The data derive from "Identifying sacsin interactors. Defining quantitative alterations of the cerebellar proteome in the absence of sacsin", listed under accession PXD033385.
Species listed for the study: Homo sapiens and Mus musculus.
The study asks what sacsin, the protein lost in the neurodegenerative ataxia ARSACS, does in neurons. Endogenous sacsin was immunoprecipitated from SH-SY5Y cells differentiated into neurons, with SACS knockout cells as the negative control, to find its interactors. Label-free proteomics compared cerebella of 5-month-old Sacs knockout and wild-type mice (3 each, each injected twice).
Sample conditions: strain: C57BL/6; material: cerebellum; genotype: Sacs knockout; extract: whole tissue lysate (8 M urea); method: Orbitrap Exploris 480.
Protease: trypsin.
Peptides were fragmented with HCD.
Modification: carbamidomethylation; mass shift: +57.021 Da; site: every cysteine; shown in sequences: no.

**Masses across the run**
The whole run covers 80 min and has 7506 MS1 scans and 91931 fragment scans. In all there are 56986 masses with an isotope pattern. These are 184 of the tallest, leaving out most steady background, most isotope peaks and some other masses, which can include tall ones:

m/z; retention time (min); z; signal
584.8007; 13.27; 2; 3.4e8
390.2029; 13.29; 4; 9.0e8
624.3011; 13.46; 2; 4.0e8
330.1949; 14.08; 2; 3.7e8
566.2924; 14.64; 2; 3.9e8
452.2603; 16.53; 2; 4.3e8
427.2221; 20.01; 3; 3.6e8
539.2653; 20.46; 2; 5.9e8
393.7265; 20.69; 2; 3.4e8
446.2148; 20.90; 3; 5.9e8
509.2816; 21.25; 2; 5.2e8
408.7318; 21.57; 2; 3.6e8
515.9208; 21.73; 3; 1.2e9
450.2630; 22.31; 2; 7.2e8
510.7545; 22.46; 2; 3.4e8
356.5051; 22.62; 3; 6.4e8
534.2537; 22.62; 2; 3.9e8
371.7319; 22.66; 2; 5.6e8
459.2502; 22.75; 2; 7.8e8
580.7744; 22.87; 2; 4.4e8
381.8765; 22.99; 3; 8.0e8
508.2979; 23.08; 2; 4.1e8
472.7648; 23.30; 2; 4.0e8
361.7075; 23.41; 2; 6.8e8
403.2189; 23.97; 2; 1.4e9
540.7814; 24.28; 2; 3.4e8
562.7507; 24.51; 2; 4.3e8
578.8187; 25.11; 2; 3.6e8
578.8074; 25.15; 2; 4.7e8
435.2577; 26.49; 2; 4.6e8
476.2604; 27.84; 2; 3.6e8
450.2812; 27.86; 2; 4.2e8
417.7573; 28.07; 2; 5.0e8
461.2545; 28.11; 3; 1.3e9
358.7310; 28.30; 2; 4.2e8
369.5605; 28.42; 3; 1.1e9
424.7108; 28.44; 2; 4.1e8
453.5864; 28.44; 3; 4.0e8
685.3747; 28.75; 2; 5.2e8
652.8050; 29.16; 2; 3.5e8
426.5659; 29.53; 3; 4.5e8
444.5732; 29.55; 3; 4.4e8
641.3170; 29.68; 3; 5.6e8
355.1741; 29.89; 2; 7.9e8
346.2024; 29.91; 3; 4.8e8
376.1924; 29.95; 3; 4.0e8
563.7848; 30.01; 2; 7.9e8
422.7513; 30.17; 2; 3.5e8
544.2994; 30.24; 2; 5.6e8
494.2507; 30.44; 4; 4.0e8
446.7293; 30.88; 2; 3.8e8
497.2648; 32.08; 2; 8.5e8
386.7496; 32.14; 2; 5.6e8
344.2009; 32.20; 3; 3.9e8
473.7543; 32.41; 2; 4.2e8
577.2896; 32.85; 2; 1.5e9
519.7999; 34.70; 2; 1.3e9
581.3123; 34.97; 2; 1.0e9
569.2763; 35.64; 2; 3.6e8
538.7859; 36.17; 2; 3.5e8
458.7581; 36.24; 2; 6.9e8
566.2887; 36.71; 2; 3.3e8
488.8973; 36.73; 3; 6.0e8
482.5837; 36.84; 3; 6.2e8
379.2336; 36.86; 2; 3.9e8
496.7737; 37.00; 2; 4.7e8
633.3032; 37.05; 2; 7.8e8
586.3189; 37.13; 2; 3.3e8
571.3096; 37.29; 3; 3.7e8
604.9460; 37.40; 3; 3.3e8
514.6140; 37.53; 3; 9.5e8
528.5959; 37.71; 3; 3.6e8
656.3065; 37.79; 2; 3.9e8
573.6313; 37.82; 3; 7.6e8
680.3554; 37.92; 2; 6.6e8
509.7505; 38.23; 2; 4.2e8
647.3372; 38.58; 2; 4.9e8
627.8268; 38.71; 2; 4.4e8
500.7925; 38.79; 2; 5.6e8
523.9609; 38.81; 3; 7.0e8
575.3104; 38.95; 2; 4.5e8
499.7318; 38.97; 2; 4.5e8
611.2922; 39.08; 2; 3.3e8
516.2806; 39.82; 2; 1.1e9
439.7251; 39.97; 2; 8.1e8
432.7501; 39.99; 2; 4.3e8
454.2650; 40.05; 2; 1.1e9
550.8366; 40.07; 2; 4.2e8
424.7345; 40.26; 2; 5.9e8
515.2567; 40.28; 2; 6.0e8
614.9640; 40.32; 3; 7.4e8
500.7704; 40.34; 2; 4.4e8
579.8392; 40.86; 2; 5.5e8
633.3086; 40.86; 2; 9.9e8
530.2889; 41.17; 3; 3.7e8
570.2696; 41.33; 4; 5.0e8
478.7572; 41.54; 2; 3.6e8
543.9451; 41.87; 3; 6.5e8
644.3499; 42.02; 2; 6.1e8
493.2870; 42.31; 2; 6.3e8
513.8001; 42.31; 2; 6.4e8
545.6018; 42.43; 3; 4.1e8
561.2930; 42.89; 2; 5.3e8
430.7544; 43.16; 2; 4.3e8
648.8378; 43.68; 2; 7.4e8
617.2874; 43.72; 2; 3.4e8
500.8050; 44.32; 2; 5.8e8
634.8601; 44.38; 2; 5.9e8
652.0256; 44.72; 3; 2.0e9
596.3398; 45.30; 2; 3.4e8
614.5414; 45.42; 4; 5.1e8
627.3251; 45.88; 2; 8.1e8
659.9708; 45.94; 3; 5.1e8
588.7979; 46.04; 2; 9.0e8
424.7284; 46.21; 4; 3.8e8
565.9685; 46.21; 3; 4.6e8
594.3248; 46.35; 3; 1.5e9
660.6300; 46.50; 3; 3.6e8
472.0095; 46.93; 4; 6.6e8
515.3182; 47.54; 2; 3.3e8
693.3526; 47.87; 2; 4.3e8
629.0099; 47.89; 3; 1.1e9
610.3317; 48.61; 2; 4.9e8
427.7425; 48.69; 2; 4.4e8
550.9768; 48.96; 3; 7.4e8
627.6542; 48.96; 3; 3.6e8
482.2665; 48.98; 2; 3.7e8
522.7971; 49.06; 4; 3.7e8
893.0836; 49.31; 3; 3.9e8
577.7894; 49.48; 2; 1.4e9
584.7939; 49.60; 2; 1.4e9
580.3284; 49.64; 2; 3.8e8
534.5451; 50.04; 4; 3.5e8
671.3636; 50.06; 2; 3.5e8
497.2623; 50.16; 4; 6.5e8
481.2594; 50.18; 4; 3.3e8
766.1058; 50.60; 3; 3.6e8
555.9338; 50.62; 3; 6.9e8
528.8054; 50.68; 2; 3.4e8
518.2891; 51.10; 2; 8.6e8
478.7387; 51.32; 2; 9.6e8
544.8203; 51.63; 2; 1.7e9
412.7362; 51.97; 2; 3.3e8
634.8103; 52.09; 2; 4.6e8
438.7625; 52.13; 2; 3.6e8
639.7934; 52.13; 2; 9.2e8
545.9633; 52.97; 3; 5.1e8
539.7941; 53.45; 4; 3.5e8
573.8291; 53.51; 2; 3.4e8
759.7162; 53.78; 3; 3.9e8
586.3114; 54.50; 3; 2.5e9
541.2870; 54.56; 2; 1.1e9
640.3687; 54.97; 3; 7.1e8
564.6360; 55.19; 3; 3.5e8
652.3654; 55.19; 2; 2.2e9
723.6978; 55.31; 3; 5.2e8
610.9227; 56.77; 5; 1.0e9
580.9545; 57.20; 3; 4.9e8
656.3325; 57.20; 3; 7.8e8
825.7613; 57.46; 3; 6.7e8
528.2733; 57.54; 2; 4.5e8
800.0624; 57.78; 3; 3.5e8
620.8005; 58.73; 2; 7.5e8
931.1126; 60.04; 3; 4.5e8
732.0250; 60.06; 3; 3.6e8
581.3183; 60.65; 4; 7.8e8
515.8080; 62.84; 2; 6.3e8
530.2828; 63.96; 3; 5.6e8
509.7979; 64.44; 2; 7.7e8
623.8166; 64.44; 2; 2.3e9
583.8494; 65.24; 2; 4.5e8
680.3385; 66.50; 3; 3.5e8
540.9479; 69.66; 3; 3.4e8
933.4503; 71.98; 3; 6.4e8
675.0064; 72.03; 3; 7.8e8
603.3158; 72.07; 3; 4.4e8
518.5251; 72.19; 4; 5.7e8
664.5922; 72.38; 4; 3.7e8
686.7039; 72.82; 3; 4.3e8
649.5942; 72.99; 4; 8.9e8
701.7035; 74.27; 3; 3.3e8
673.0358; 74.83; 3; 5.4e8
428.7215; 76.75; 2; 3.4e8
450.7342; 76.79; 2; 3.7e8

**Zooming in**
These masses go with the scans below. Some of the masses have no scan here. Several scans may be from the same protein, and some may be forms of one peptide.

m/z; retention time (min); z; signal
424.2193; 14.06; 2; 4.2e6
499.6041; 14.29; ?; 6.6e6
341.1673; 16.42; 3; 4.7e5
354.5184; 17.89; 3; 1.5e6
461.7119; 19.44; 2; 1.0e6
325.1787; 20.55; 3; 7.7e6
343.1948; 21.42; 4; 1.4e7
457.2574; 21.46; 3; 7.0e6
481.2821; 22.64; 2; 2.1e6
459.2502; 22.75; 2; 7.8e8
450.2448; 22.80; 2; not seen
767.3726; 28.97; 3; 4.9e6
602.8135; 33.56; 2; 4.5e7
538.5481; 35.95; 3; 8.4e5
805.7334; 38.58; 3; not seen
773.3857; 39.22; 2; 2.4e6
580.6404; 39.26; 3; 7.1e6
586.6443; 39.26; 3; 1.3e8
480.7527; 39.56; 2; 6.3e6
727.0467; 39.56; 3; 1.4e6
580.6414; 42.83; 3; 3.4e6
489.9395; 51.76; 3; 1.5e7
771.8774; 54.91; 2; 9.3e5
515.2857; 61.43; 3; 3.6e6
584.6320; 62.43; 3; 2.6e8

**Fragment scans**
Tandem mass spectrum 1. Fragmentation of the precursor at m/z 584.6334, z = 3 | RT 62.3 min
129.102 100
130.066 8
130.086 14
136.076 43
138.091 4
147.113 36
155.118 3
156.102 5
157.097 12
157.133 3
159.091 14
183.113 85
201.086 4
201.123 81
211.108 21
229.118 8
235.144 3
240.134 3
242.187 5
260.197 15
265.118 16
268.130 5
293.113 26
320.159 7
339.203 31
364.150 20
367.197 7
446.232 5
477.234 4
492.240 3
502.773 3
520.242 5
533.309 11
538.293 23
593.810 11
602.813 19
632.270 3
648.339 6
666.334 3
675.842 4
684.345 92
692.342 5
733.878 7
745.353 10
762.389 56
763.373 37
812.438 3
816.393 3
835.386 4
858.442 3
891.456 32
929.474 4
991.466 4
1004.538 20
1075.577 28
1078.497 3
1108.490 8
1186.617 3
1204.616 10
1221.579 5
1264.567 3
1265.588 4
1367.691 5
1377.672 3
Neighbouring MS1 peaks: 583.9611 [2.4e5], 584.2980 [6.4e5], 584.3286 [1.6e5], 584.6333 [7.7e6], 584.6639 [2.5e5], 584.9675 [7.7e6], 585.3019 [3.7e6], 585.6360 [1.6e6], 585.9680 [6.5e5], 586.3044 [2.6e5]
Candidate: EVGVYEALKDDSWLK (prob. 99%)
Source protein: Malate dehydrogenase, cytoplasmic (Mdh1, P14152)
Labelled peaks: 129.102 [y1-H2O], 684.345 [y11++], 201.123 [a2], 762.389 [y13++], 136.076 [imm Y], 147.113 [y1], 891.456 [y7], 1075.577 [y9], 293.113 [internal YE], 538.293 [y9++], 211.108 [b2-H2O], 1004.538 [y8], 364.150 [internal YEA], 602.813 [y10++], 265.118 [internal YE-CO], 260.197 [y2], 159.091 [imm W], 130.086 [y1-NH3], 157.097 [internal VG], 533.309 [y4], 593.810 [y10-H2O++], 1204.616 [y10], 745.353 [y6-H2O], 229.118 [b2], 320.159 [internal GVY], 367.197 [b4-H2O], 733.878 [y12++], 648.339 [y5], 1367.691 [y11], 242.187 [y2-H2O], 268.130 [b3-H2O], 446.232 [y7++], 477.234 [internal YEAL], 201.086 [internal EA], 502.773 [y8++], 1186.617 [y10-H2O]

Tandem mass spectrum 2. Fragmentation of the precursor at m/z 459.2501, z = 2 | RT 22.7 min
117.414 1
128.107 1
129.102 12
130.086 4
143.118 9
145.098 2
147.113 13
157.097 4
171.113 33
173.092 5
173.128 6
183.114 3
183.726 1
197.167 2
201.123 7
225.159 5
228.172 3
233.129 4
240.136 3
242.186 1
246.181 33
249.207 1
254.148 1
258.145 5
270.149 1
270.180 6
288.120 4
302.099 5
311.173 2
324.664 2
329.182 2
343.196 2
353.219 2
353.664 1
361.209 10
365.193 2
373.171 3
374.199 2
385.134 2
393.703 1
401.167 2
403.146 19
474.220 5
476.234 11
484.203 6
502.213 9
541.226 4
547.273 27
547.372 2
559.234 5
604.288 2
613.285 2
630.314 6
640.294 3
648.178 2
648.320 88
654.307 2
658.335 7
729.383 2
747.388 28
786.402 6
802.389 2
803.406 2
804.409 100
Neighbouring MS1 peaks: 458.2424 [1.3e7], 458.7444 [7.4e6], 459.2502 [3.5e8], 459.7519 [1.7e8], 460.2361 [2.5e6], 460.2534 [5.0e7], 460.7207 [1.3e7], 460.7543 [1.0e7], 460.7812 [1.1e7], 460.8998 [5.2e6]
Candidate: LGVTADDVK (prob. 99%)
Source protein: Malate dehydrogenase, cytoplasmic (Mdh1, P14152)
Labelled peaks: 804.409 [y8], 648.320 [y6], 246.181 [y2], 171.113 [b2], 747.388 [y7], 547.273 [y5], 403.146 [internal TADD], 147.113 [y1], 129.102 [y1-H2O], 476.234 [y4], 361.209 [y3], 143.118 [a2], 201.123 [internal VT], 270.180 [b3], 786.402 [y8-H2O], 630.314 [y6-H2O], 173.128 [internal VT-CO], 302.099 [internal ADD], 258.145 [internal GVT], 173.092 [internal TA], 288.120 [internal TAD], 130.086 [y1-NH3], 157.097 [internal GV], 240.136 [internal GVT-H2O], 228.172 [y2-H2O], 183.114 [internal VT-H2O], 329.182 [internal GVTA], 729.383 [y7-H2O], 401.167 [internal ADDV], 145.098 [internal TA-CO], 374.199 [y7++], 365.193 [y7-H2O++], 343.196 [y3-H2O], 353.219 [b4-H2O], 654.307 [b7-H2O], 324.664 [y6++], 393.703 [y8-H2O++], 242.186 [a3]

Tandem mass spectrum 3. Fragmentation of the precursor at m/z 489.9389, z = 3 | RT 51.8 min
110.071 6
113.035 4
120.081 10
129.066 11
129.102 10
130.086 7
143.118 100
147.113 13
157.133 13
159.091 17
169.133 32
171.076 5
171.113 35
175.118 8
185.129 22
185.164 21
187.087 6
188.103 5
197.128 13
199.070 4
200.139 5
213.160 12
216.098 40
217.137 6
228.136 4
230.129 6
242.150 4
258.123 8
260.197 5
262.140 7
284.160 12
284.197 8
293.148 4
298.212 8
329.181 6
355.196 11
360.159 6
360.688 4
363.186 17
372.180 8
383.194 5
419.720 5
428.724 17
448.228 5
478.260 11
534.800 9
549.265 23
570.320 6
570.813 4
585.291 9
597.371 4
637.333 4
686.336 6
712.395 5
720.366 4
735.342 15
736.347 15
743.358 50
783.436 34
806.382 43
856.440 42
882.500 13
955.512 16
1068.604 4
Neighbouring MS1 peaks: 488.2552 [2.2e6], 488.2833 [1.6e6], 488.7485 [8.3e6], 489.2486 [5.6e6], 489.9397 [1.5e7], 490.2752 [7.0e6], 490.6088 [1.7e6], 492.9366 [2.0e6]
Candidate: TNLALVIGTHSWR (prob. 99%)
Source protein: Sodium/calcium exchanger 2 (Slc8a2, Q8K596)
Labelled peaks: 743.358 [y6], 856.440 [y7], 216.098 [b2], 428.724 [y7++], 159.091 [imm W], 955.512 [y8], 478.260 [y8++], 585.291 [y4], 534.800 [y9++], 298.212 [internal LAL], 372.180 [y6++], 175.118 [y1], 284.197 [internal ALV], 686.336 [y5], 110.071 [imm H], 329.181 [b3], 570.320 [y10++], 448.228 [y3], 188.103 [a2], 419.720 [y7-H2O++], 383.194 [b4-NH3], 293.148 [y4++], 199.070 [b2-NH3]
Further peaks fit a co-eluting peptide: GIAWWTDK (2+), giving 147.113 [y1], 171.113 [b2], 242.150 [b3], 262.140 [y2], 363.186 [y3], 549.265 [y4], 735.342 [y5], 806.382 [y6]

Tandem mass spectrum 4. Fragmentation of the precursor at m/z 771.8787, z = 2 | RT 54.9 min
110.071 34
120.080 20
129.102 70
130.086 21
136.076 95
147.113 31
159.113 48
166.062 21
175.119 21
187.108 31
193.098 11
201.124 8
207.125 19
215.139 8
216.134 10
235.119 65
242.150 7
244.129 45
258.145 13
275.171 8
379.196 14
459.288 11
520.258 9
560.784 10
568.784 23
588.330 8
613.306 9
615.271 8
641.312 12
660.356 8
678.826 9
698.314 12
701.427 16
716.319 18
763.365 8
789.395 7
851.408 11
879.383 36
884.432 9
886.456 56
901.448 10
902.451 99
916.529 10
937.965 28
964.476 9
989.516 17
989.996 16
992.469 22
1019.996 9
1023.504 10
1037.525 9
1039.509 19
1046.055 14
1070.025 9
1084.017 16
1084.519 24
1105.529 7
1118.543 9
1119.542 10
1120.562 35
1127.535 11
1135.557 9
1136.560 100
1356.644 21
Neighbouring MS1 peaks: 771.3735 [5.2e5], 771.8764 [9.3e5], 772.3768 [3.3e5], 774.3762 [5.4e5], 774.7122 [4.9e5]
Candidate: no confident match

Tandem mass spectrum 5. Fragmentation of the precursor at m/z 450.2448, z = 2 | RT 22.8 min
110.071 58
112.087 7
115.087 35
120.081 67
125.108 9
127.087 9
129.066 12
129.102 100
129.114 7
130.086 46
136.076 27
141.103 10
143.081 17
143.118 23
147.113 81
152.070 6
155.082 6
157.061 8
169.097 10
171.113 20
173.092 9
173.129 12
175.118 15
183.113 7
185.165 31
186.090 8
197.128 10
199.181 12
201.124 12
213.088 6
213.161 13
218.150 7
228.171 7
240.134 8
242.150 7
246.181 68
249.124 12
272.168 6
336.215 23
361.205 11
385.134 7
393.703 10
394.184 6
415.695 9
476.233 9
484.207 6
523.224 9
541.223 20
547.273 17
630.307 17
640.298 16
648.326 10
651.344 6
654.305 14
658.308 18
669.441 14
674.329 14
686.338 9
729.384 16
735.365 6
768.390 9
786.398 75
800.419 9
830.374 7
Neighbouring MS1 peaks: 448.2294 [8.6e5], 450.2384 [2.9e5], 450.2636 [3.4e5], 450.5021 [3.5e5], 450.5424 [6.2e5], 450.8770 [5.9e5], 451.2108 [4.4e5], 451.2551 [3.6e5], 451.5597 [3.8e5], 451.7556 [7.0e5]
Relative to scan 2, this peptide measures about 18.01 Da lighter. The peaks in common include that scan's b2, y1, y2, y3, y4 and y5. Moved by the same mass: that scan's y6 to 630.307, y7 to 729.384, y8 to 786.398.
Candidate: LGVT[-18.0106]ADDVK (prob. 90%)
Source protein: Malate dehydrogenase, cytoplasmic (Mdh1, P14152)
Labelled peaks: 129.102 [y1-H2O], 147.113 [y1], 786.398 [y8], 246.181 [y2], 130.086 [y1-NH3], 143.118 [a2], 171.113 [b2], 547.273 [y5], 630.307 [y6], 729.384 [y7], 654.305 [b7], 361.205 [y3], 393.703 [y8++], 476.233 [y4], 768.390 [y8-H2O], 240.134 [internal GVT[-18.0106]], 385.134 [internal T[-18.0106]ADD], 228.171 [y2-H2O], 735.365 [b8-H2O]

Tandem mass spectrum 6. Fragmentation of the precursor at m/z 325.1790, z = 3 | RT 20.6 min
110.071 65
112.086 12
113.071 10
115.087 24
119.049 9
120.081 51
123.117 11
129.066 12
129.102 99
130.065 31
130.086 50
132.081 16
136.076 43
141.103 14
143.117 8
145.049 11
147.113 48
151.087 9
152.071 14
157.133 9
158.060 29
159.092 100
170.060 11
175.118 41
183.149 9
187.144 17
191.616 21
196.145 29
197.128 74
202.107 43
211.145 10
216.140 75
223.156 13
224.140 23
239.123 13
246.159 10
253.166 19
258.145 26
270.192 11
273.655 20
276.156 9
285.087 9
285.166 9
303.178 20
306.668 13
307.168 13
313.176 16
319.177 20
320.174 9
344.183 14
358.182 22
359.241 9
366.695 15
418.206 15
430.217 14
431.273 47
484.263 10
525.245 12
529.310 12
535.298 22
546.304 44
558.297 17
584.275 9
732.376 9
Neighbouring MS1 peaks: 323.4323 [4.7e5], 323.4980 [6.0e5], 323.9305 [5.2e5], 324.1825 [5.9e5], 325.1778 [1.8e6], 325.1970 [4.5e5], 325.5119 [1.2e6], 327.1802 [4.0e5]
Candidate: QLWDGARK (prob. 95%)
Source protein: Neuroplastin (Nptn, P97300)
Labelled peaks: 159.092 [imm W], 129.102 [y1-H2O], 216.140 [y4++], 130.086 [y1-NH3], 147.113 [y1], 431.273 [y4], 546.304 [y5], 224.140 [b2-H2O], 358.182 [y6-NH3++], 273.655 [y5++], 319.177 [precursor-H2O+++], 366.695 [y6++], 525.245 [b4-H2O], 112.086 [imm R-NH3], 285.166 [internal GAR], 732.376 [y6]

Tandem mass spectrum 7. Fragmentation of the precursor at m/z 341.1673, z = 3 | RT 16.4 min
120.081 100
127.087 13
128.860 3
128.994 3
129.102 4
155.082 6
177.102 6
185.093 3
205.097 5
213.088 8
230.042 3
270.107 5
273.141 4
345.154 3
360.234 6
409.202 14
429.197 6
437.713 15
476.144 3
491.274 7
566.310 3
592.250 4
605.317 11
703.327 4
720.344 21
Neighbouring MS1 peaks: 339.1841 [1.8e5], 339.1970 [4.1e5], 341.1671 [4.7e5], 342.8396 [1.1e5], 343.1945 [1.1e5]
Candidate: FGPDNMGRK (prob. 99%)
Source protein: A-kinase anchor protein 8 (Akap8, Q9DBR0)
Labelled peaks: 120.081 [imm F], 720.344 [y6], 437.713 [y8++], 409.202 [y7++], 127.087 [internal GP-CO], 605.317 [y5], 213.088 [internal PD], 491.274 [y4], 360.234 [y3], 177.102 [a2], 155.082 [internal GP], 205.097 [b2], 270.107 [internal GPD], 129.102 [y1-H2O], 185.093 [internal PD-CO]

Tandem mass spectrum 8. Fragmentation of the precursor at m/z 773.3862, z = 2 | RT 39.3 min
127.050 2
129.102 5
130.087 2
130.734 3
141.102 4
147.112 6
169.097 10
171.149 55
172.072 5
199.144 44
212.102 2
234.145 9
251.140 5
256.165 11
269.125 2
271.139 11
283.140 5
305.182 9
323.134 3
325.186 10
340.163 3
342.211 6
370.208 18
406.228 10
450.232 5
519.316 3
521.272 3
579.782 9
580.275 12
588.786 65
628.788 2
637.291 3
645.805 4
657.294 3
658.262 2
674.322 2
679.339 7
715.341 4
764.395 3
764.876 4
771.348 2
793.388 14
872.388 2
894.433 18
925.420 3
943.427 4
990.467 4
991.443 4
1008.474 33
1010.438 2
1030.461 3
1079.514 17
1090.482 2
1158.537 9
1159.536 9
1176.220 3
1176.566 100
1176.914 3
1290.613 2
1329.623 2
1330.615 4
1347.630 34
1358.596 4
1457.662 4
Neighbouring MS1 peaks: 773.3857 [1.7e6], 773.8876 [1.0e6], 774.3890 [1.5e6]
Candidate: VVGNPANTNCLTASK (prob. 99%)
Source protein: Malate dehydrogenase, cytoplasmic (Mdh1, P14152)
Labelled peaks: 1176.566 [y11], 588.786 [y11++], 171.149 [a2], 199.144 [b2], 1347.630 [y13], 1008.474 [y9], 894.433 [y8], 370.208 [b4], 1079.514 [y10], 793.388 [y7], 580.275 [y11-NH3++], 256.165 [b3], 271.139 [internal VGN], 406.228 [y4], 169.097 [internal PA], 305.182 [y3], 1159.536 [y11-NH3], 234.145 [y2], 579.782 [y11-H2O++], 679.339 [y6], 342.211 [a4], 147.112 [y1], 129.102 [y1-H2O], 172.072 [internal GN], 450.232 [b5-NH3], 283.140 [internal NPA], 991.443 [y9-NH3], 1330.615 [y13-NH3], 764.876 [precursor-NH3++], 715.341 [y14-NH3++], 141.102 [internal PA-CO], 645.805 [y12++], 990.467 [y9-H2O], 519.316 [y5], 521.272 [b6-NH3], 637.291 [y12-NH3++], 340.163 [internal GNPA], 1010.438 [b10-NH3], 1290.613 [y12], 130.087 [y1-NH3], 212.102 [internal NP], 269.125 [internal GNP], 674.322 [y13++], 658.262 [internal PANTNC], 1329.623 [y13-H2O]

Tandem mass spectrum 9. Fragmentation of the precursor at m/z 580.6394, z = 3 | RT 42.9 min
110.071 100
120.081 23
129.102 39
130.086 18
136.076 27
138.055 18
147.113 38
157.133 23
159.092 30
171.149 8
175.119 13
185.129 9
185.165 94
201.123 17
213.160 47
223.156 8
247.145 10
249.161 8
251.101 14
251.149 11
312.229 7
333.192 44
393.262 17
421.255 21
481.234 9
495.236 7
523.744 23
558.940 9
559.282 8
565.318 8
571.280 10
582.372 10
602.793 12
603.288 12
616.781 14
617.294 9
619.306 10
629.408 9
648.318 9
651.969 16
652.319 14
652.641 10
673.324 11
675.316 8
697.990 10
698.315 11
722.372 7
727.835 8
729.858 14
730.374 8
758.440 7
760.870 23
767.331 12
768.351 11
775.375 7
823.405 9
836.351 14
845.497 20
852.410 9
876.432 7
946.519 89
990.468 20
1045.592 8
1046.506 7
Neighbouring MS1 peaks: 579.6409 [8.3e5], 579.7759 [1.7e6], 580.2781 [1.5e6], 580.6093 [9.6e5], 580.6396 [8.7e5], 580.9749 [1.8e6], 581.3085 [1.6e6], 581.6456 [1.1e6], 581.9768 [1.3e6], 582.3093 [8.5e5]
Candidate: VIVVGNPANTNCLT[-18.0106]ASK (prob. 25%); or VIVVGNPANTNCLTAS[-18.0106]K (prob. 10%); or something else (prob. 65%)
The peaks do not settle the modification site.
Source protein: Malate dehydrogenase, cytoplasmic (Mdh1, P14152), if the peptide is right
Labelled peaks (top candidate): 185.165 [a2], 213.160 [b2], 129.102 [y1-H2O], 147.113 [y1], 990.468 [y9], 130.086 [y1-NH3], 312.229 [b3], 775.375 [y7], 876.432 [y8]

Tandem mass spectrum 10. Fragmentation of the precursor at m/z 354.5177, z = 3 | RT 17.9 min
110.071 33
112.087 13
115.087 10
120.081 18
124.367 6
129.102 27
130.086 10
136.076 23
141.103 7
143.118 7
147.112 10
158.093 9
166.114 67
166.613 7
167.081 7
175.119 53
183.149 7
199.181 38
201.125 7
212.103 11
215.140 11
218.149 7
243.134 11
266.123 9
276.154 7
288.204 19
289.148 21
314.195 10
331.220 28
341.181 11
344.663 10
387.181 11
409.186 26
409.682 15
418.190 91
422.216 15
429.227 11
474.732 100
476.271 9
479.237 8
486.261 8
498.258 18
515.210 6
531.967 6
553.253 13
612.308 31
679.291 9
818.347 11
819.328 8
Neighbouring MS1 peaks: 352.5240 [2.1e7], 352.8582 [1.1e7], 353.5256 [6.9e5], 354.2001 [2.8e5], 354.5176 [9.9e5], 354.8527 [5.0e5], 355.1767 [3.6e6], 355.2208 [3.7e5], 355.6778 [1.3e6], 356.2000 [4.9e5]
Candidate: IIEEMDRR (prob. 98%)
Source protein: Glutamate receptor 3 (Gria3, Q9Z2W9)
Labelled peaks: 474.732 [y7++], 418.190 [y6++], 166.114 [y2++], 175.119 [y1], 199.181 [a2], 331.220 [y2], 409.186 [y6-H2O++], 289.148 [y4++], 112.087 [imm R-NH3], 215.140 [internal IE-CO], 818.347 [y6-NH3], 243.134 [internal IE], 314.195 [y2-NH3], 344.663 [y5-H2O++], 158.093 [y1-NH3]

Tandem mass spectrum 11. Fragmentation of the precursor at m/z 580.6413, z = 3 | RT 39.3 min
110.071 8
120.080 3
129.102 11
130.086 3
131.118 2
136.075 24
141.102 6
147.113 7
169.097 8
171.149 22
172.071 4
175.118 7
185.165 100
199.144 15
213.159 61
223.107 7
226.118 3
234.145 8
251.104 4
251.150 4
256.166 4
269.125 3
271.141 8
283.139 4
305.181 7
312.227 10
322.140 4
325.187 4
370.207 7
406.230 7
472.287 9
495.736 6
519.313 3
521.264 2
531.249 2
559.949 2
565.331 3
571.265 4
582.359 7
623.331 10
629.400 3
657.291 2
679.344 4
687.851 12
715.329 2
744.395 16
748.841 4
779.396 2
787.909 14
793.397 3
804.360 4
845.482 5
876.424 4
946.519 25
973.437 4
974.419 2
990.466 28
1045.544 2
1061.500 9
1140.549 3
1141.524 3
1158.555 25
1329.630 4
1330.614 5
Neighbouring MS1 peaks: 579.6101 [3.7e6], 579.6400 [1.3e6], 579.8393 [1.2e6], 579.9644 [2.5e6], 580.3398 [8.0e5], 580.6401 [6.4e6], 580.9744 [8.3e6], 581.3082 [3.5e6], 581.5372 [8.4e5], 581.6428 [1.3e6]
Relative to scan 8, the neutral mass is about 194.14 Da heavier. Recurring here: that scan's y1, y2, y3, y4, y5 and y6.
Candidate: VIVVGNPANT[-18.0106]NCLTASK (prob. 90%)
Source protein: Malate dehydrogenase, cytoplasmic (Mdh1, P14152)
Labelled peaks: 185.165 [a2], 213.159 [b2], 990.466 [y9], 1158.555 [y11], 171.149 [internal VV-CO], 199.144 [internal VV], 129.102 [y1-H2O], 312.227 [b3], 1061.500 [y10], 234.145 [y2], 169.097 [internal PA], 271.141 [internal VGN], 147.113 [y1], 582.359 [b6], 370.207 [internal VVGN], 305.181 [y3], 406.230 [y4], 141.102 [internal PA-CO], 495.736 [y9++], 571.265 [y11-NH3++], 876.424 [y8], 172.071 [internal GN], 256.166 [internal VVG], 973.437 [y9-NH3], 1329.630 [y13], 283.139 [internal NPA], 679.344 [y6], 1141.524 [y11-NH3], 130.086 [y1-NH3], 269.125 [internal GNP], 565.331 [b6-NH3], 519.313 [y5], 1140.549 [y11-H2O]

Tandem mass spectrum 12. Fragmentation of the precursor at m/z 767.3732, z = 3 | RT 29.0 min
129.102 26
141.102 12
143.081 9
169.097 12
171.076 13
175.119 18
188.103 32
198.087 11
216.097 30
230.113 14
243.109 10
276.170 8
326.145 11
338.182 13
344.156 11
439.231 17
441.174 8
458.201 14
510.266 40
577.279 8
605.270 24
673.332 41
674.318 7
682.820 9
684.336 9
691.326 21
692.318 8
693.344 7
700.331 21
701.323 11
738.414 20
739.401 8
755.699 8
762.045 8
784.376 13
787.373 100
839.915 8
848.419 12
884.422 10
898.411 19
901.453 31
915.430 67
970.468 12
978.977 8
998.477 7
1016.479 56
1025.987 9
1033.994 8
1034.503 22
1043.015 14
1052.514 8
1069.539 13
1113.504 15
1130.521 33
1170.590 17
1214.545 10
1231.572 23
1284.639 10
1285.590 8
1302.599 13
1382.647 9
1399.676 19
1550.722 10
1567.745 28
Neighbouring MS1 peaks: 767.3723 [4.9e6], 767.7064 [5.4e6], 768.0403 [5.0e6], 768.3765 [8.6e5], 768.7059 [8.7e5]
Candidate: NTQNFKPAPATNTQNYATYR (prob. 99%)
Source protein: Glutamate receptor 3 (Gria3, Q9Z2W9)
Labelled peaks: 787.373 [y6], 915.430 [y7], 1016.479 [y8], 673.332 [y5], 510.266 [y4], 1130.521 [y9], 188.103 [a2], 901.453 [b8], 216.097 [b2], 1567.745 [y14], 605.270 [b5], 1231.572 [y10], 1034.503 [y18-NH3++], 691.326 [y12-H2O++], 700.331 [y12++], 1399.676 [y12], 898.411 [y7-NH3], 175.119 [y1], 1170.590 [b11], 439.231 [y3], 1113.504 [y9-NH3], 458.201 [b4], 1043.015 [y18++], 230.113 [internal TQ], 1302.599 [y11], 784.376 [y14++], 338.182 [y2], 1069.539 [b10], 169.097 [internal PA], 970.468 [y17-NH3++], 141.102 [internal PA-CO], 848.419 [y15++], 198.087 [b2-H2O], 344.156 [b3], 326.145 [b3-H2O], 884.422 [b8-NH3], 243.109 [internal QN], 1214.545 [y10-NH3], 1284.639 [b12], 1550.722 [y14-NH3], 1382.647 [y12-NH3], 684.336 [b13-H2O++], 441.174 [b4-NH3], 577.279 [b11-NH3++], 978.977 [y17++], 1052.514 [b10-NH3], 1285.590 [y11-NH3], 839.915 [y15-NH3++], 276.170 [internal FK], 1033.994 [y18-H2O++], 693.344 [b13++], 998.477 [y8-H2O]

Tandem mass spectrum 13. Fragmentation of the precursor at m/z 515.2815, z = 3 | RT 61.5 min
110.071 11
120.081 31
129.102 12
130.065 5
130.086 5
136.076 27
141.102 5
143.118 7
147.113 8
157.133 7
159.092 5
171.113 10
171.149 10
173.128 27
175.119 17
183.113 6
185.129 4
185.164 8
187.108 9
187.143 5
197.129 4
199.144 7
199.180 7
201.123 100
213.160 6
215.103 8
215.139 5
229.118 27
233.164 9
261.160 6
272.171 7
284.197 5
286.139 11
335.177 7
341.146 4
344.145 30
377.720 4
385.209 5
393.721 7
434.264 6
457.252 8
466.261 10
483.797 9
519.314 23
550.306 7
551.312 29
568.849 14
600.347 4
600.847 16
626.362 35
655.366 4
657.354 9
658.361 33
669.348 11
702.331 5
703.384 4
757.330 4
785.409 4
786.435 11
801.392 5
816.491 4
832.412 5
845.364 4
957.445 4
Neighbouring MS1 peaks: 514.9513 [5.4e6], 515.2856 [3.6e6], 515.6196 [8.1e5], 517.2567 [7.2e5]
Candidate: DLDVAVLVGSM[+15.9949]PRR (prob. 90%)
Source protein: Malate dehydrogenase, cytoplasmic (Mdh1, P14152)
Labelled peaks: 201.123 [a2], 626.362 [y12-CH4SO++], 658.361 [y12++], 344.145 [b3], 551.312 [y10++], 229.118 [b2], 519.314 [y10-CH4SO++], 175.119 [y1], 600.847 [y11++], 568.849 [y11-CH4SO++], 286.139 [internal DVA], 466.261 [y8++], 457.252 [y8-H2O++], 434.264 [y8-CH4SO++], 385.209 [internal DVAV], 702.331 [y6-NH3], 284.197 [internal AVL], 655.366 [y6-CH4SO]

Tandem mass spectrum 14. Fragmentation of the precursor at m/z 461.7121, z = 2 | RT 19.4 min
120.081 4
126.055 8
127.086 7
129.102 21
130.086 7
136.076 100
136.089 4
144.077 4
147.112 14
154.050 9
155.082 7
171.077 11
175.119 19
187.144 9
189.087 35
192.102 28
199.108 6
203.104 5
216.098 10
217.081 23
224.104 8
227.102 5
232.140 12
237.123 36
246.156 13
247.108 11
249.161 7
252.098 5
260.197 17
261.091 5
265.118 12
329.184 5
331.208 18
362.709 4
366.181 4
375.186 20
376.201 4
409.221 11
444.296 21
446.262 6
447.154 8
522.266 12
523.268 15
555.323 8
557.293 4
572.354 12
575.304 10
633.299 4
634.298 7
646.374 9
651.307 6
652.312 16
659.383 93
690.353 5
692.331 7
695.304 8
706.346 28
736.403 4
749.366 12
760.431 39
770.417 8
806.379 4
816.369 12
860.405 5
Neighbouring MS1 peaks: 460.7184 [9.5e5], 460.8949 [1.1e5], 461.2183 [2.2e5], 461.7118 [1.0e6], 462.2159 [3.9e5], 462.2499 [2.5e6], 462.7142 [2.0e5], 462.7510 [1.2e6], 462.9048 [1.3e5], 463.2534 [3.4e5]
Candidate: SEMEADIK (prob. 90%)
Source protein: Protein PALS2 (Pals2, Q9JLB0)
Labelled peaks: 189.087 [a2], 706.346 [y6], 217.081 [b2], 129.102 [y1-H2O], 260.197 [y2], 147.112 [y1], 575.304 [y5], 130.086 [y1-NH3], 446.262 [y4], 557.293 [y5-H2O]
Further peaks fit a co-eluting peptide: YTSQIVGR (2+), giving 175.119 [y1], 232.140 [y2], 265.118 [b2], 331.208 [y3], 444.296 [y4], 572.354 [y5], 659.383 [y6], 760.431 [y7]

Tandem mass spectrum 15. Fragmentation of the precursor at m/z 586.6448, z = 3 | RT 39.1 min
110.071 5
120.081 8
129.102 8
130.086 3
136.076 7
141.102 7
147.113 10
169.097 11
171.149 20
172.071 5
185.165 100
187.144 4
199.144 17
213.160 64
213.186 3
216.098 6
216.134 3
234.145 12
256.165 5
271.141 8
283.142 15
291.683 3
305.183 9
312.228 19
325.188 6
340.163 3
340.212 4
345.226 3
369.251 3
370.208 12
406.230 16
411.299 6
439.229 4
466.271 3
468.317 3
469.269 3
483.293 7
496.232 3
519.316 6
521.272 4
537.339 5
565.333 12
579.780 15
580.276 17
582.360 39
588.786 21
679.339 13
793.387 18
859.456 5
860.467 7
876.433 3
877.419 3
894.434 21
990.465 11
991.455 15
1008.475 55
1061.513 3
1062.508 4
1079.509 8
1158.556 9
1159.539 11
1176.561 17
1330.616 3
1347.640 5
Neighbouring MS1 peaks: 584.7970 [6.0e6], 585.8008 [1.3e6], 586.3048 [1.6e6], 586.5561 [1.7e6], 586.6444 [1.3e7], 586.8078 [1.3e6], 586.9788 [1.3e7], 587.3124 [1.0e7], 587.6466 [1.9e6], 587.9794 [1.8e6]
Against scan 11, this peptide measures about 18.01 Da heavier. Shared peaks include that scan's b3, b6, y1, y2, y3, y4, y5 and y6. Moved by the same mass: that scan's y8 to 894.434, y9 to 1008.475, y10 to 1079.509, y11 to 1176.561, y13 to 1347.640.
Candidate: VIVVGNPANTNCLTASK (prob. 99%)
Source protein: Malate dehydrogenase, cytoplasmic (Mdh1, P14152)
Labelled peaks: 185.165 [a2], 213.160 [b2], 1008.475 [y9], 582.360 [b6], 588.786 [y11++], 894.434 [y8], 171.149 [internal VV-CO], 312.228 [b3], 793.387 [y7], 1176.561 [y11], 199.144 [internal VV], 580.276 [y11-NH3++], 406.230 [y4], 579.780 [y11-H2O++], 991.455 [y9-NH3], 283.142 [internal NPA], 679.339 [y6], 370.208 [internal VVGN], 565.333 [b6-NH3], 234.145 [y2], 1159.539 [y11-NH3], 990.465 [y9-H2O], 169.097 [internal PA], 147.113 [y1], 305.183 [y3], 1158.556 [y11-H2O], 271.141 [internal VGN], 129.102 [y1-H2O], 1079.509 [y10], 141.102 [internal PA-CO], 519.316 [y5], 216.098 [internal NT], 411.299 [b4], 256.165 [internal VVG], 172.071 [internal GN], 1347.640 [y13], 1062.508 [y10-H2O M+1], 340.163 [internal GNPA], 130.086 [y1-NH3], 1061.513 [y10-H2O], 496.232 [y9-NH3++], 1330.616 [y13-NH3], 216.134 [y2-H2O], 876.433 [y8-H2O], 468.317 [b5], 369.251 [internal IVVG]

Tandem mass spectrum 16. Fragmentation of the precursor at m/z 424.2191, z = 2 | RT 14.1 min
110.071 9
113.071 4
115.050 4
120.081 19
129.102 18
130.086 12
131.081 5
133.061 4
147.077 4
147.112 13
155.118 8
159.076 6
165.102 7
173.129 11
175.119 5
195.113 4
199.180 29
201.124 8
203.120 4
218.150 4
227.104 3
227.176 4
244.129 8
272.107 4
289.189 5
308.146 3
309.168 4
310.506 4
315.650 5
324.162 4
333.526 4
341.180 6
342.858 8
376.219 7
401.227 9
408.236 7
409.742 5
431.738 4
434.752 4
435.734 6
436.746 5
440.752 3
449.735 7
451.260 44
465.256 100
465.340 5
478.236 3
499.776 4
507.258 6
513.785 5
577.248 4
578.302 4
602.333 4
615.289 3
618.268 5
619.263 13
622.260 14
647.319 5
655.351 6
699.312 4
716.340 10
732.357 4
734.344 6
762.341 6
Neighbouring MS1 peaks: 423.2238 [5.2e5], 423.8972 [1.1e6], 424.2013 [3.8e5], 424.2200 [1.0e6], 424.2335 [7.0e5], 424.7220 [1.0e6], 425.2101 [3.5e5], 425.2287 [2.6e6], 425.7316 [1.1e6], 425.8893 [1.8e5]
Candidate: LSS[-18.0106]AMSAAK (prob. 85%); or something else (prob. 15%)
Source protein: Malate dehydrogenase, cytoplasmic (Mdh1, P14152)
Labelled peaks: 129.102 [y1-H2O], 147.112 [y1], 130.086 [y1-NH3], 173.129 [a2], 716.340 [y8-H2O], 201.124 [b2], 376.219 [y4], 341.180 [b4], 734.344 [y8], 507.258 [y5], 315.650 [y7-NH3++], 289.189 [y3], 647.319 [y7], 324.162 [y7++], 218.150 [y2], 578.302 [y6]

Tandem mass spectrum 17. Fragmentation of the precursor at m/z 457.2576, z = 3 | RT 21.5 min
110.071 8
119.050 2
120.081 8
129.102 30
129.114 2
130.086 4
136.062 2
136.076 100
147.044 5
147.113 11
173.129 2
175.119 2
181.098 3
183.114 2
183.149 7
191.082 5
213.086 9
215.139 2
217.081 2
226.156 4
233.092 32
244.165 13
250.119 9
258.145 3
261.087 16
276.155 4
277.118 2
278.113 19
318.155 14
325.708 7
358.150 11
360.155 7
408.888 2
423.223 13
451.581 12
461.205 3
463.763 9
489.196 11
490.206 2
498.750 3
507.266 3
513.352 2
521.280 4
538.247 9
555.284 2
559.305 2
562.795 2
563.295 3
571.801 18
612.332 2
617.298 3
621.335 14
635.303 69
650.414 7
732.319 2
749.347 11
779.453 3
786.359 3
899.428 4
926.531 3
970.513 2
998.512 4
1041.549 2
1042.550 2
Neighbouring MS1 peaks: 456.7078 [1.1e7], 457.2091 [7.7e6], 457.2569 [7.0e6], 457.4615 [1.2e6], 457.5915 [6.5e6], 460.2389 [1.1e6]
Candidate: KVTDFEHRIPK (prob. 99%)
Source protein: ATP-dependent 6-phosphofructokinase, platelet type (Pfkp, Q9WUA3)
Labelled peaks: 129.102 [y1-H2O], 571.801 [y9++], 621.335 [y10++], 244.165 [y2], 451.581 [precursor-NH3+++], 147.113 [y1], 463.763 [y7++], 120.081 [imm F], 110.071 [imm H], 325.708 [y5++], 650.414 [y5], 130.086 [y1-NH3], 521.280 [y8++], 226.156 [y2-H2O], 563.295 [y9-NH3++], 507.266 [b8++], 498.750 [b8-NH3++], 779.453 [y6], 926.531 [y7], 513.352 [y4], 612.332 [b10++], 562.795 [y9-H2O++], 555.284 [b9-NH3++], 1042.550 [y8 M+1], 129.114 [imm R], 1041.549 [y8]

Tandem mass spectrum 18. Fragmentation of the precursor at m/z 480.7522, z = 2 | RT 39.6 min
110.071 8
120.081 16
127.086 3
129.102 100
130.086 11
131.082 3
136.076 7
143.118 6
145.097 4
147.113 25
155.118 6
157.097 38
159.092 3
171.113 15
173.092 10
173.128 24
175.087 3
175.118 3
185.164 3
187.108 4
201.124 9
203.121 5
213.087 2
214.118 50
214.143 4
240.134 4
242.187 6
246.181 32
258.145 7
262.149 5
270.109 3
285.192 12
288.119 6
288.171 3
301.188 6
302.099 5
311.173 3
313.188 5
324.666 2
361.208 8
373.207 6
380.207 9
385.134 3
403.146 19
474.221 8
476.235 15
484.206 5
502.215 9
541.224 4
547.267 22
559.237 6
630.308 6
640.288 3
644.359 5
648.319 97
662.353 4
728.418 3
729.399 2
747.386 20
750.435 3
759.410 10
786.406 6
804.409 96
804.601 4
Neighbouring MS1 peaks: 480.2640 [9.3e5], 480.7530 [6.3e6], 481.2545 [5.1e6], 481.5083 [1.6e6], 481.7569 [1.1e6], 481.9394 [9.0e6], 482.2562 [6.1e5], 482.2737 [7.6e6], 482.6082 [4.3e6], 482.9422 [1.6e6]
Against scan 2, the neutral mass is about 43.00 Da heavier. The peaks in common include scan 2's y2, y3, y4, y5, y6, y6++, y7 and y8. Shifted by that mass: that scan's b2 to 214.118, b3 to 313.188.
Candidate: [+43.0058]-LGVTADDVK (prob. 85%); or something else (prob. 15%)
Source protein: Malate dehydrogenase, cytoplasmic (Mdh1, P14152)
Labelled peaks: 129.102 [a1], 648.319 [y6], 804.409 [y8], 214.118 [b2], 157.097 [b1], 246.181 [y2], 147.113 [y1], 173.128 [internal VT-CO], 547.267 [y5], 747.386 [y7], 403.146 [internal TADD], 476.235 [y4], 285.192 [a3], 130.086 [y1-NH3], 173.092 [internal TA], 201.124 [internal VT], 361.208 [y3], 258.145 [internal GVT], 786.406 [y8-H2O], 630.308 [y6-H2O], 288.119 [internal TAD], 302.099 [internal ADD], 313.188 [b3], 240.134 [internal GVT-H2O], 145.097 [internal TA-CO], 270.109 [internal TAD-H2O], 324.666 [y6++]

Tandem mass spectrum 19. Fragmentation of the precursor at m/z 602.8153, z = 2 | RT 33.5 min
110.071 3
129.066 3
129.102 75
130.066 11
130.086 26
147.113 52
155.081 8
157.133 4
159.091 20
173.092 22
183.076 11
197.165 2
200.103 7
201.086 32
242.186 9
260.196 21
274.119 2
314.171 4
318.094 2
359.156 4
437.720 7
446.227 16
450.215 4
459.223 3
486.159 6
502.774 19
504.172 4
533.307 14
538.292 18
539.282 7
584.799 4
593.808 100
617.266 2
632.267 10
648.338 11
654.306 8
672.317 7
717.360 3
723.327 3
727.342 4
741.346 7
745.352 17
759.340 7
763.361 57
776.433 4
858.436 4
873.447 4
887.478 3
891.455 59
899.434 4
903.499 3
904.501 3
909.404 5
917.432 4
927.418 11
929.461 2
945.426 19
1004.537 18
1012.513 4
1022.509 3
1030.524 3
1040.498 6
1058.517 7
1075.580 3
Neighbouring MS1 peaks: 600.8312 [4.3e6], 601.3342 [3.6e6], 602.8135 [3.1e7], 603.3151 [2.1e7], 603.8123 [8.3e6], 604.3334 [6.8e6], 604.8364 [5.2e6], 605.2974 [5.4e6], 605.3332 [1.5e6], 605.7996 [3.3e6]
Compared with scan 1, this peptide measures about 547.26 Da lighter. Shared peaks include scan 1's y4, y5, y7, y7++, y8, y8++, y9 and y9++.
Candidate: EALKDDSWLK (prob. 99%)
Source protein: Malate dehydrogenase, cytoplasmic (Mdh1, P14152)
Labelled peaks: 593.808 [precursor-H2O++], 129.102 [y1-H2O], 891.455 [y7], 763.361 [y6], 147.113 [y1], 201.086 [b2], 130.086 [y1-NH3], 173.092 [a2], 260.196 [y2], 159.091 [imm W], 502.774 [y8++], 945.426 [b8], 1004.537 [y8], 538.292 [y9++], 745.352 [y6-H2O], 446.227 [y7++], 533.307 [y4], 183.076 [b2-H2O], 927.418 [b8-H2O], 648.338 [y5], 242.186 [y2-H2O], 654.306 [b6-H2O], 759.340 [b7], 741.346 [b7-H2O], 539.282 [b5-H2O], 672.317 [b6], 437.720 [y7-NH3++], 1058.517 [b9], 1040.498 [b9-H2O], 314.171 [b3], 917.432 [a8], 359.156 [internal KDD], 504.172 [internal DDSW], 873.447 [y7-H2O], 1030.524 [a9], 1075.580 [y9], 274.119 [internal SW], 318.094 [internal DDS]

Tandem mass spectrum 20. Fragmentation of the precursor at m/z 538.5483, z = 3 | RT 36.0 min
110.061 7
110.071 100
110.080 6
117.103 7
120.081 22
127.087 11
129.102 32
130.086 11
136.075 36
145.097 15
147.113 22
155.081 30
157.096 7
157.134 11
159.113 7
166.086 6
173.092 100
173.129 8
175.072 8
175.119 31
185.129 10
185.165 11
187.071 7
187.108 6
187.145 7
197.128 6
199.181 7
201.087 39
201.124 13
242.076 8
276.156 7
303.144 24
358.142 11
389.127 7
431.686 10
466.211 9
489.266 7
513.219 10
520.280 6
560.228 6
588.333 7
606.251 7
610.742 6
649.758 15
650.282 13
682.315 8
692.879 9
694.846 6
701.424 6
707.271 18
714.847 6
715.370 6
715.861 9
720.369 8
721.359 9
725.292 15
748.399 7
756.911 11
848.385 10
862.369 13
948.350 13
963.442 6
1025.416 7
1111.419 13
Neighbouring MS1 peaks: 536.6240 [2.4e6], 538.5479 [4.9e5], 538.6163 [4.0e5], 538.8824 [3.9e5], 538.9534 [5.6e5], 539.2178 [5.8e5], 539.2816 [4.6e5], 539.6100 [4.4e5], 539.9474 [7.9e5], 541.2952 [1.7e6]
Candidate: AEDSGEYHCVYHF (prob. 99%)
Source protein: Neuroplastin (Nptn, P97300)
Labelled peaks: 110.071 [imm H], 173.092 [a2], 201.087 [b2], 136.075 [imm Y], 303.144 [y2], 120.081 [imm F], 707.271 [y11++], 649.758 [y10++], 862.369 [y6], 431.686 [y6++], 513.219 [y7++], 466.211 [y3], 187.071 [internal GE], 389.127 [internal EDSG], 1025.416 [y7], 606.251 [y9++], 560.228 [internal YHCV], 166.086 [y1]

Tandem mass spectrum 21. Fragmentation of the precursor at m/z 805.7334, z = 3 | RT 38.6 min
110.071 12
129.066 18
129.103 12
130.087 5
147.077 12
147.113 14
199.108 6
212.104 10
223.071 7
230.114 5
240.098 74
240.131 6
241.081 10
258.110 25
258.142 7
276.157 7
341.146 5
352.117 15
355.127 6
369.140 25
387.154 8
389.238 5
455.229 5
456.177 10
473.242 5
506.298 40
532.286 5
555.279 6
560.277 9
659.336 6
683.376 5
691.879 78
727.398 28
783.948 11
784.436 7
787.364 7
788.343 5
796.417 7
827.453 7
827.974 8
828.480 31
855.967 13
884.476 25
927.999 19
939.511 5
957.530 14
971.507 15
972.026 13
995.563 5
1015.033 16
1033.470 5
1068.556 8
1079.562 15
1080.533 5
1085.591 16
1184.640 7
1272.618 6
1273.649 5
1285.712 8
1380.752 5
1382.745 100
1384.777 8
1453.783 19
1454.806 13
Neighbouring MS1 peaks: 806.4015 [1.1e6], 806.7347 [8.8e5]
Candidate: EQESSSGGSLAPTVQEPKDVLEK (prob. 99%)
Source protein: Protein disulfide-isomerase TMX3 (Tmx3, Q8BXZ1)
Labelled peaks: 1382.745 [y12], 691.879 [y12++], 240.098 [b2-H2O], 828.480 [y7], 727.398 [y13++], 884.476 [y17++], 258.110 [b2], 369.140 [b3-H2O], 927.999 [y18++], 1453.783 [y13], 1085.591 [y9], 1015.033 [y20++], 971.507 [y19++], 1079.562 [y21++], 147.113 [y1], 957.530 [y8], 855.967 [y16++], 129.103 [y1-H2O], 783.948 [y14++], 456.177 [b4-H2O], 241.081 [b2-NH3], 1285.712 [y11], 1068.556 [y9-NH3], 387.154 [b3], 1184.640 [y10], 276.157 [y2], 827.453 [y15++], 258.142 [y2-H2O], 555.279 [internal PTVQE], 199.108 [internal PT], 389.238 [y3], 939.511 [y8-H2O], 130.087 [y1-NH3], 230.114 [a2], 683.376 [y12-NH3++]

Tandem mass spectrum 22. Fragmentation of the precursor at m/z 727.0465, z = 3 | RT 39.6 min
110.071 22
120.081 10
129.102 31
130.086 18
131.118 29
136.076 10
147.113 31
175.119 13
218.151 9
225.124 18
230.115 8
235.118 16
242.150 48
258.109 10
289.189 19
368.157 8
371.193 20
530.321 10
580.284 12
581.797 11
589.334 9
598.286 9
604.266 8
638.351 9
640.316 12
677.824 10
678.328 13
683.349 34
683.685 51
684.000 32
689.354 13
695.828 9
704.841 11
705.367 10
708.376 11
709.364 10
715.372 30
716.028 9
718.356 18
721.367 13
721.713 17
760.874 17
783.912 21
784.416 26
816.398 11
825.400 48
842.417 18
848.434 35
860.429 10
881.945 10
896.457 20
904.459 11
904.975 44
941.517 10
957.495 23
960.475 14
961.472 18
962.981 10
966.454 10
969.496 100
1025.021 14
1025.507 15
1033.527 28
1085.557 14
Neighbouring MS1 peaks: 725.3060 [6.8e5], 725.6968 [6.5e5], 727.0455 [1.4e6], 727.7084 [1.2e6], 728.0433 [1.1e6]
Candidate: IQELEHQRGALMNEIQAAK (prob. 99%)
Source protein: Isoform 3 of Rab GTPase-activating protein 1-like (Rabgap1l, A6H6A9-3) (or a close relative)
Labelled peaks: 969.496 [y17++], 242.150 [b2], 825.400 [b14++], 904.975 [y16++], 848.434 [y15++], 129.102 [y1-H2O], 147.113 [y1], 715.372 [y13++], 1033.527 [y18++], 784.416 [y14++ M+1], 110.071 [imm H], 783.912 [y14++], 896.457 [y16-NH3++], 371.193 [b3], 289.189 [y3], 130.086 [y1-NH3], 225.124 [b2-NH3], 760.874 [b13++], 960.475 [y17-H2O++], 1025.021 [y18-NH3++], 721.367 [precursor-NH3+++], 689.354 [y18+++], 904.459 [y8], 816.398 [b14-H2O++], 581.797 [b10++], 881.945 [b15++], 860.429 [b7-H2O], 258.109 [internal QE], 530.321 [y5], 218.151 [y2], 638.351 [b11++], 230.115 [internal QE-CO]

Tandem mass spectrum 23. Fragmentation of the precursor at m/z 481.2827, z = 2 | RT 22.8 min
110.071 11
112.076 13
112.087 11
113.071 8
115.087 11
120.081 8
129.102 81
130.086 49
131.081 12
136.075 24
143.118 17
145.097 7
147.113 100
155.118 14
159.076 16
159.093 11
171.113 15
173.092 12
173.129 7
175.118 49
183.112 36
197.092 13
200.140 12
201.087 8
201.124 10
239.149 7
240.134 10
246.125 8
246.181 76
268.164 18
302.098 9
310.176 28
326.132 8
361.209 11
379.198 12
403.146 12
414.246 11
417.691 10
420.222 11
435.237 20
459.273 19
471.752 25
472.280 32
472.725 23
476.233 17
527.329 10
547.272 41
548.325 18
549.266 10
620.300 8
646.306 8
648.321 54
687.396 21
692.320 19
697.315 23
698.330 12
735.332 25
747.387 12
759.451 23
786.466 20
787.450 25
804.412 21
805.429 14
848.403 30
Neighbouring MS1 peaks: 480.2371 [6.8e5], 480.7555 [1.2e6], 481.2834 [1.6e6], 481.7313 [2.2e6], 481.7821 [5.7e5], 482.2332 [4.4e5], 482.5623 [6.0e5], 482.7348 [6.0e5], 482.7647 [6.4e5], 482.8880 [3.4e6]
Candidate: GTVRLPYR (prob. 90%)
Source protein: Sodium/calcium exchanger 2 (Slc8a2, Q8K596)
Labelled peaks: 175.118 [y1], 472.280 [precursor-H2O++], 787.450 [b7], 136.075 [imm Y], 759.451 [a7], 687.396 [y5-NH3], 786.466 [y6-NH3], 435.237 [y3], 548.325 [y4], 159.076 [b2], 131.081 [a2], 414.246 [b4], 112.087 [imm R-NH3], 240.134 [b3-H2O], 527.329 [b5]

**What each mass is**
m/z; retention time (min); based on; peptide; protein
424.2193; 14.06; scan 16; LSS[-18.0106]AMSAAK; Mdh1
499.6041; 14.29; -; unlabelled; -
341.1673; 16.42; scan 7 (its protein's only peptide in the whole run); FGPDNMGRK; Akap8 (rests on one peptide)
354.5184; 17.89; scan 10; IIEEMDRR; Gria3
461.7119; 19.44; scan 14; SEMEADIK; Pals2
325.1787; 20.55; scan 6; QLWDGARK; Nptn
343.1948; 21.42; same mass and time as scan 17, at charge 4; KVTDFEHRIPK; Pfkp
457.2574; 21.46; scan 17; KVTDFEHRIPK; Pfkp
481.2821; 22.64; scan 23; GTVRLPYR; Slc8a2
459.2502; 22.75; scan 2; LGVTADDVK; Mdh1
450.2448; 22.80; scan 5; LGVT[-18.0106]ADDVK; Mdh1
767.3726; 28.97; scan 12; NTQNFKPAPATNTQNYATYR; Gria3
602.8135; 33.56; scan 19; EALKDDSWLK; Mdh1
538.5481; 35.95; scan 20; AEDSGEYHCVYHF; Nptn
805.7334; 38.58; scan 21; EQESSSGGSLAPTVQEPKDVLEK; Tmx3
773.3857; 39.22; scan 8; VVGNPANTNCLTASK; Mdh1
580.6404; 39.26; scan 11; VIVVGNPANT[-18.0106]NCLTASK; Mdh1
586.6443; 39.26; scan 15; VIVVGNPANTNCLTASK; Mdh1
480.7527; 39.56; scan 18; [+43.0058]-LGVTADDVK; Mdh1
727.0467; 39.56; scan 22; IQELEHQRGALMNEIQAAK; Rabgap1l (or a close relative)
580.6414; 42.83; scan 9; VIVVGNPANTNCLT[-18.0106]ASK (only a guess); Mdh1, if the peptide is right
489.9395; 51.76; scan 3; TNLALVIGTHSWR; Slc8a2
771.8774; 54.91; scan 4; unlabelled; -
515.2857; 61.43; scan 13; DLDVAVLVGSM[+15.9949]PRR; Mdh1
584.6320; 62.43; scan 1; EVGVYEALKDDSWLK; Mdh1

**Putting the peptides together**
- Scans 1, 2, 5, 8, 11, 13, 15, 16, 18 and 19: 7 peptides of Malate dehydrogenase, cytoplasmic (Mdh1, P14152). These scans cover residues 80-93, 126-142, 171-179, 206-220 and 240-248 of its 334 residues. Scan 9 may belong here too.
- Scans 3 and 23: 2 peptides of Sodium/calcium exchanger 2 (Slc8a2, Q8K596). These scans cover residues 553-560 and 680-692 of its 921 residues.
- Scans 6 and 20: 2 peptides of Neuroplastin (Nptn, P97300). These scans cover residues 77-84 and 209-221 of its 397 residues.
- Scans 10 and 12: 2 peptides of Glutamate receptor 3 (Gria3, Q9Z2W9). These scans cover residues 199-206 and 856-875 of its 888 residues.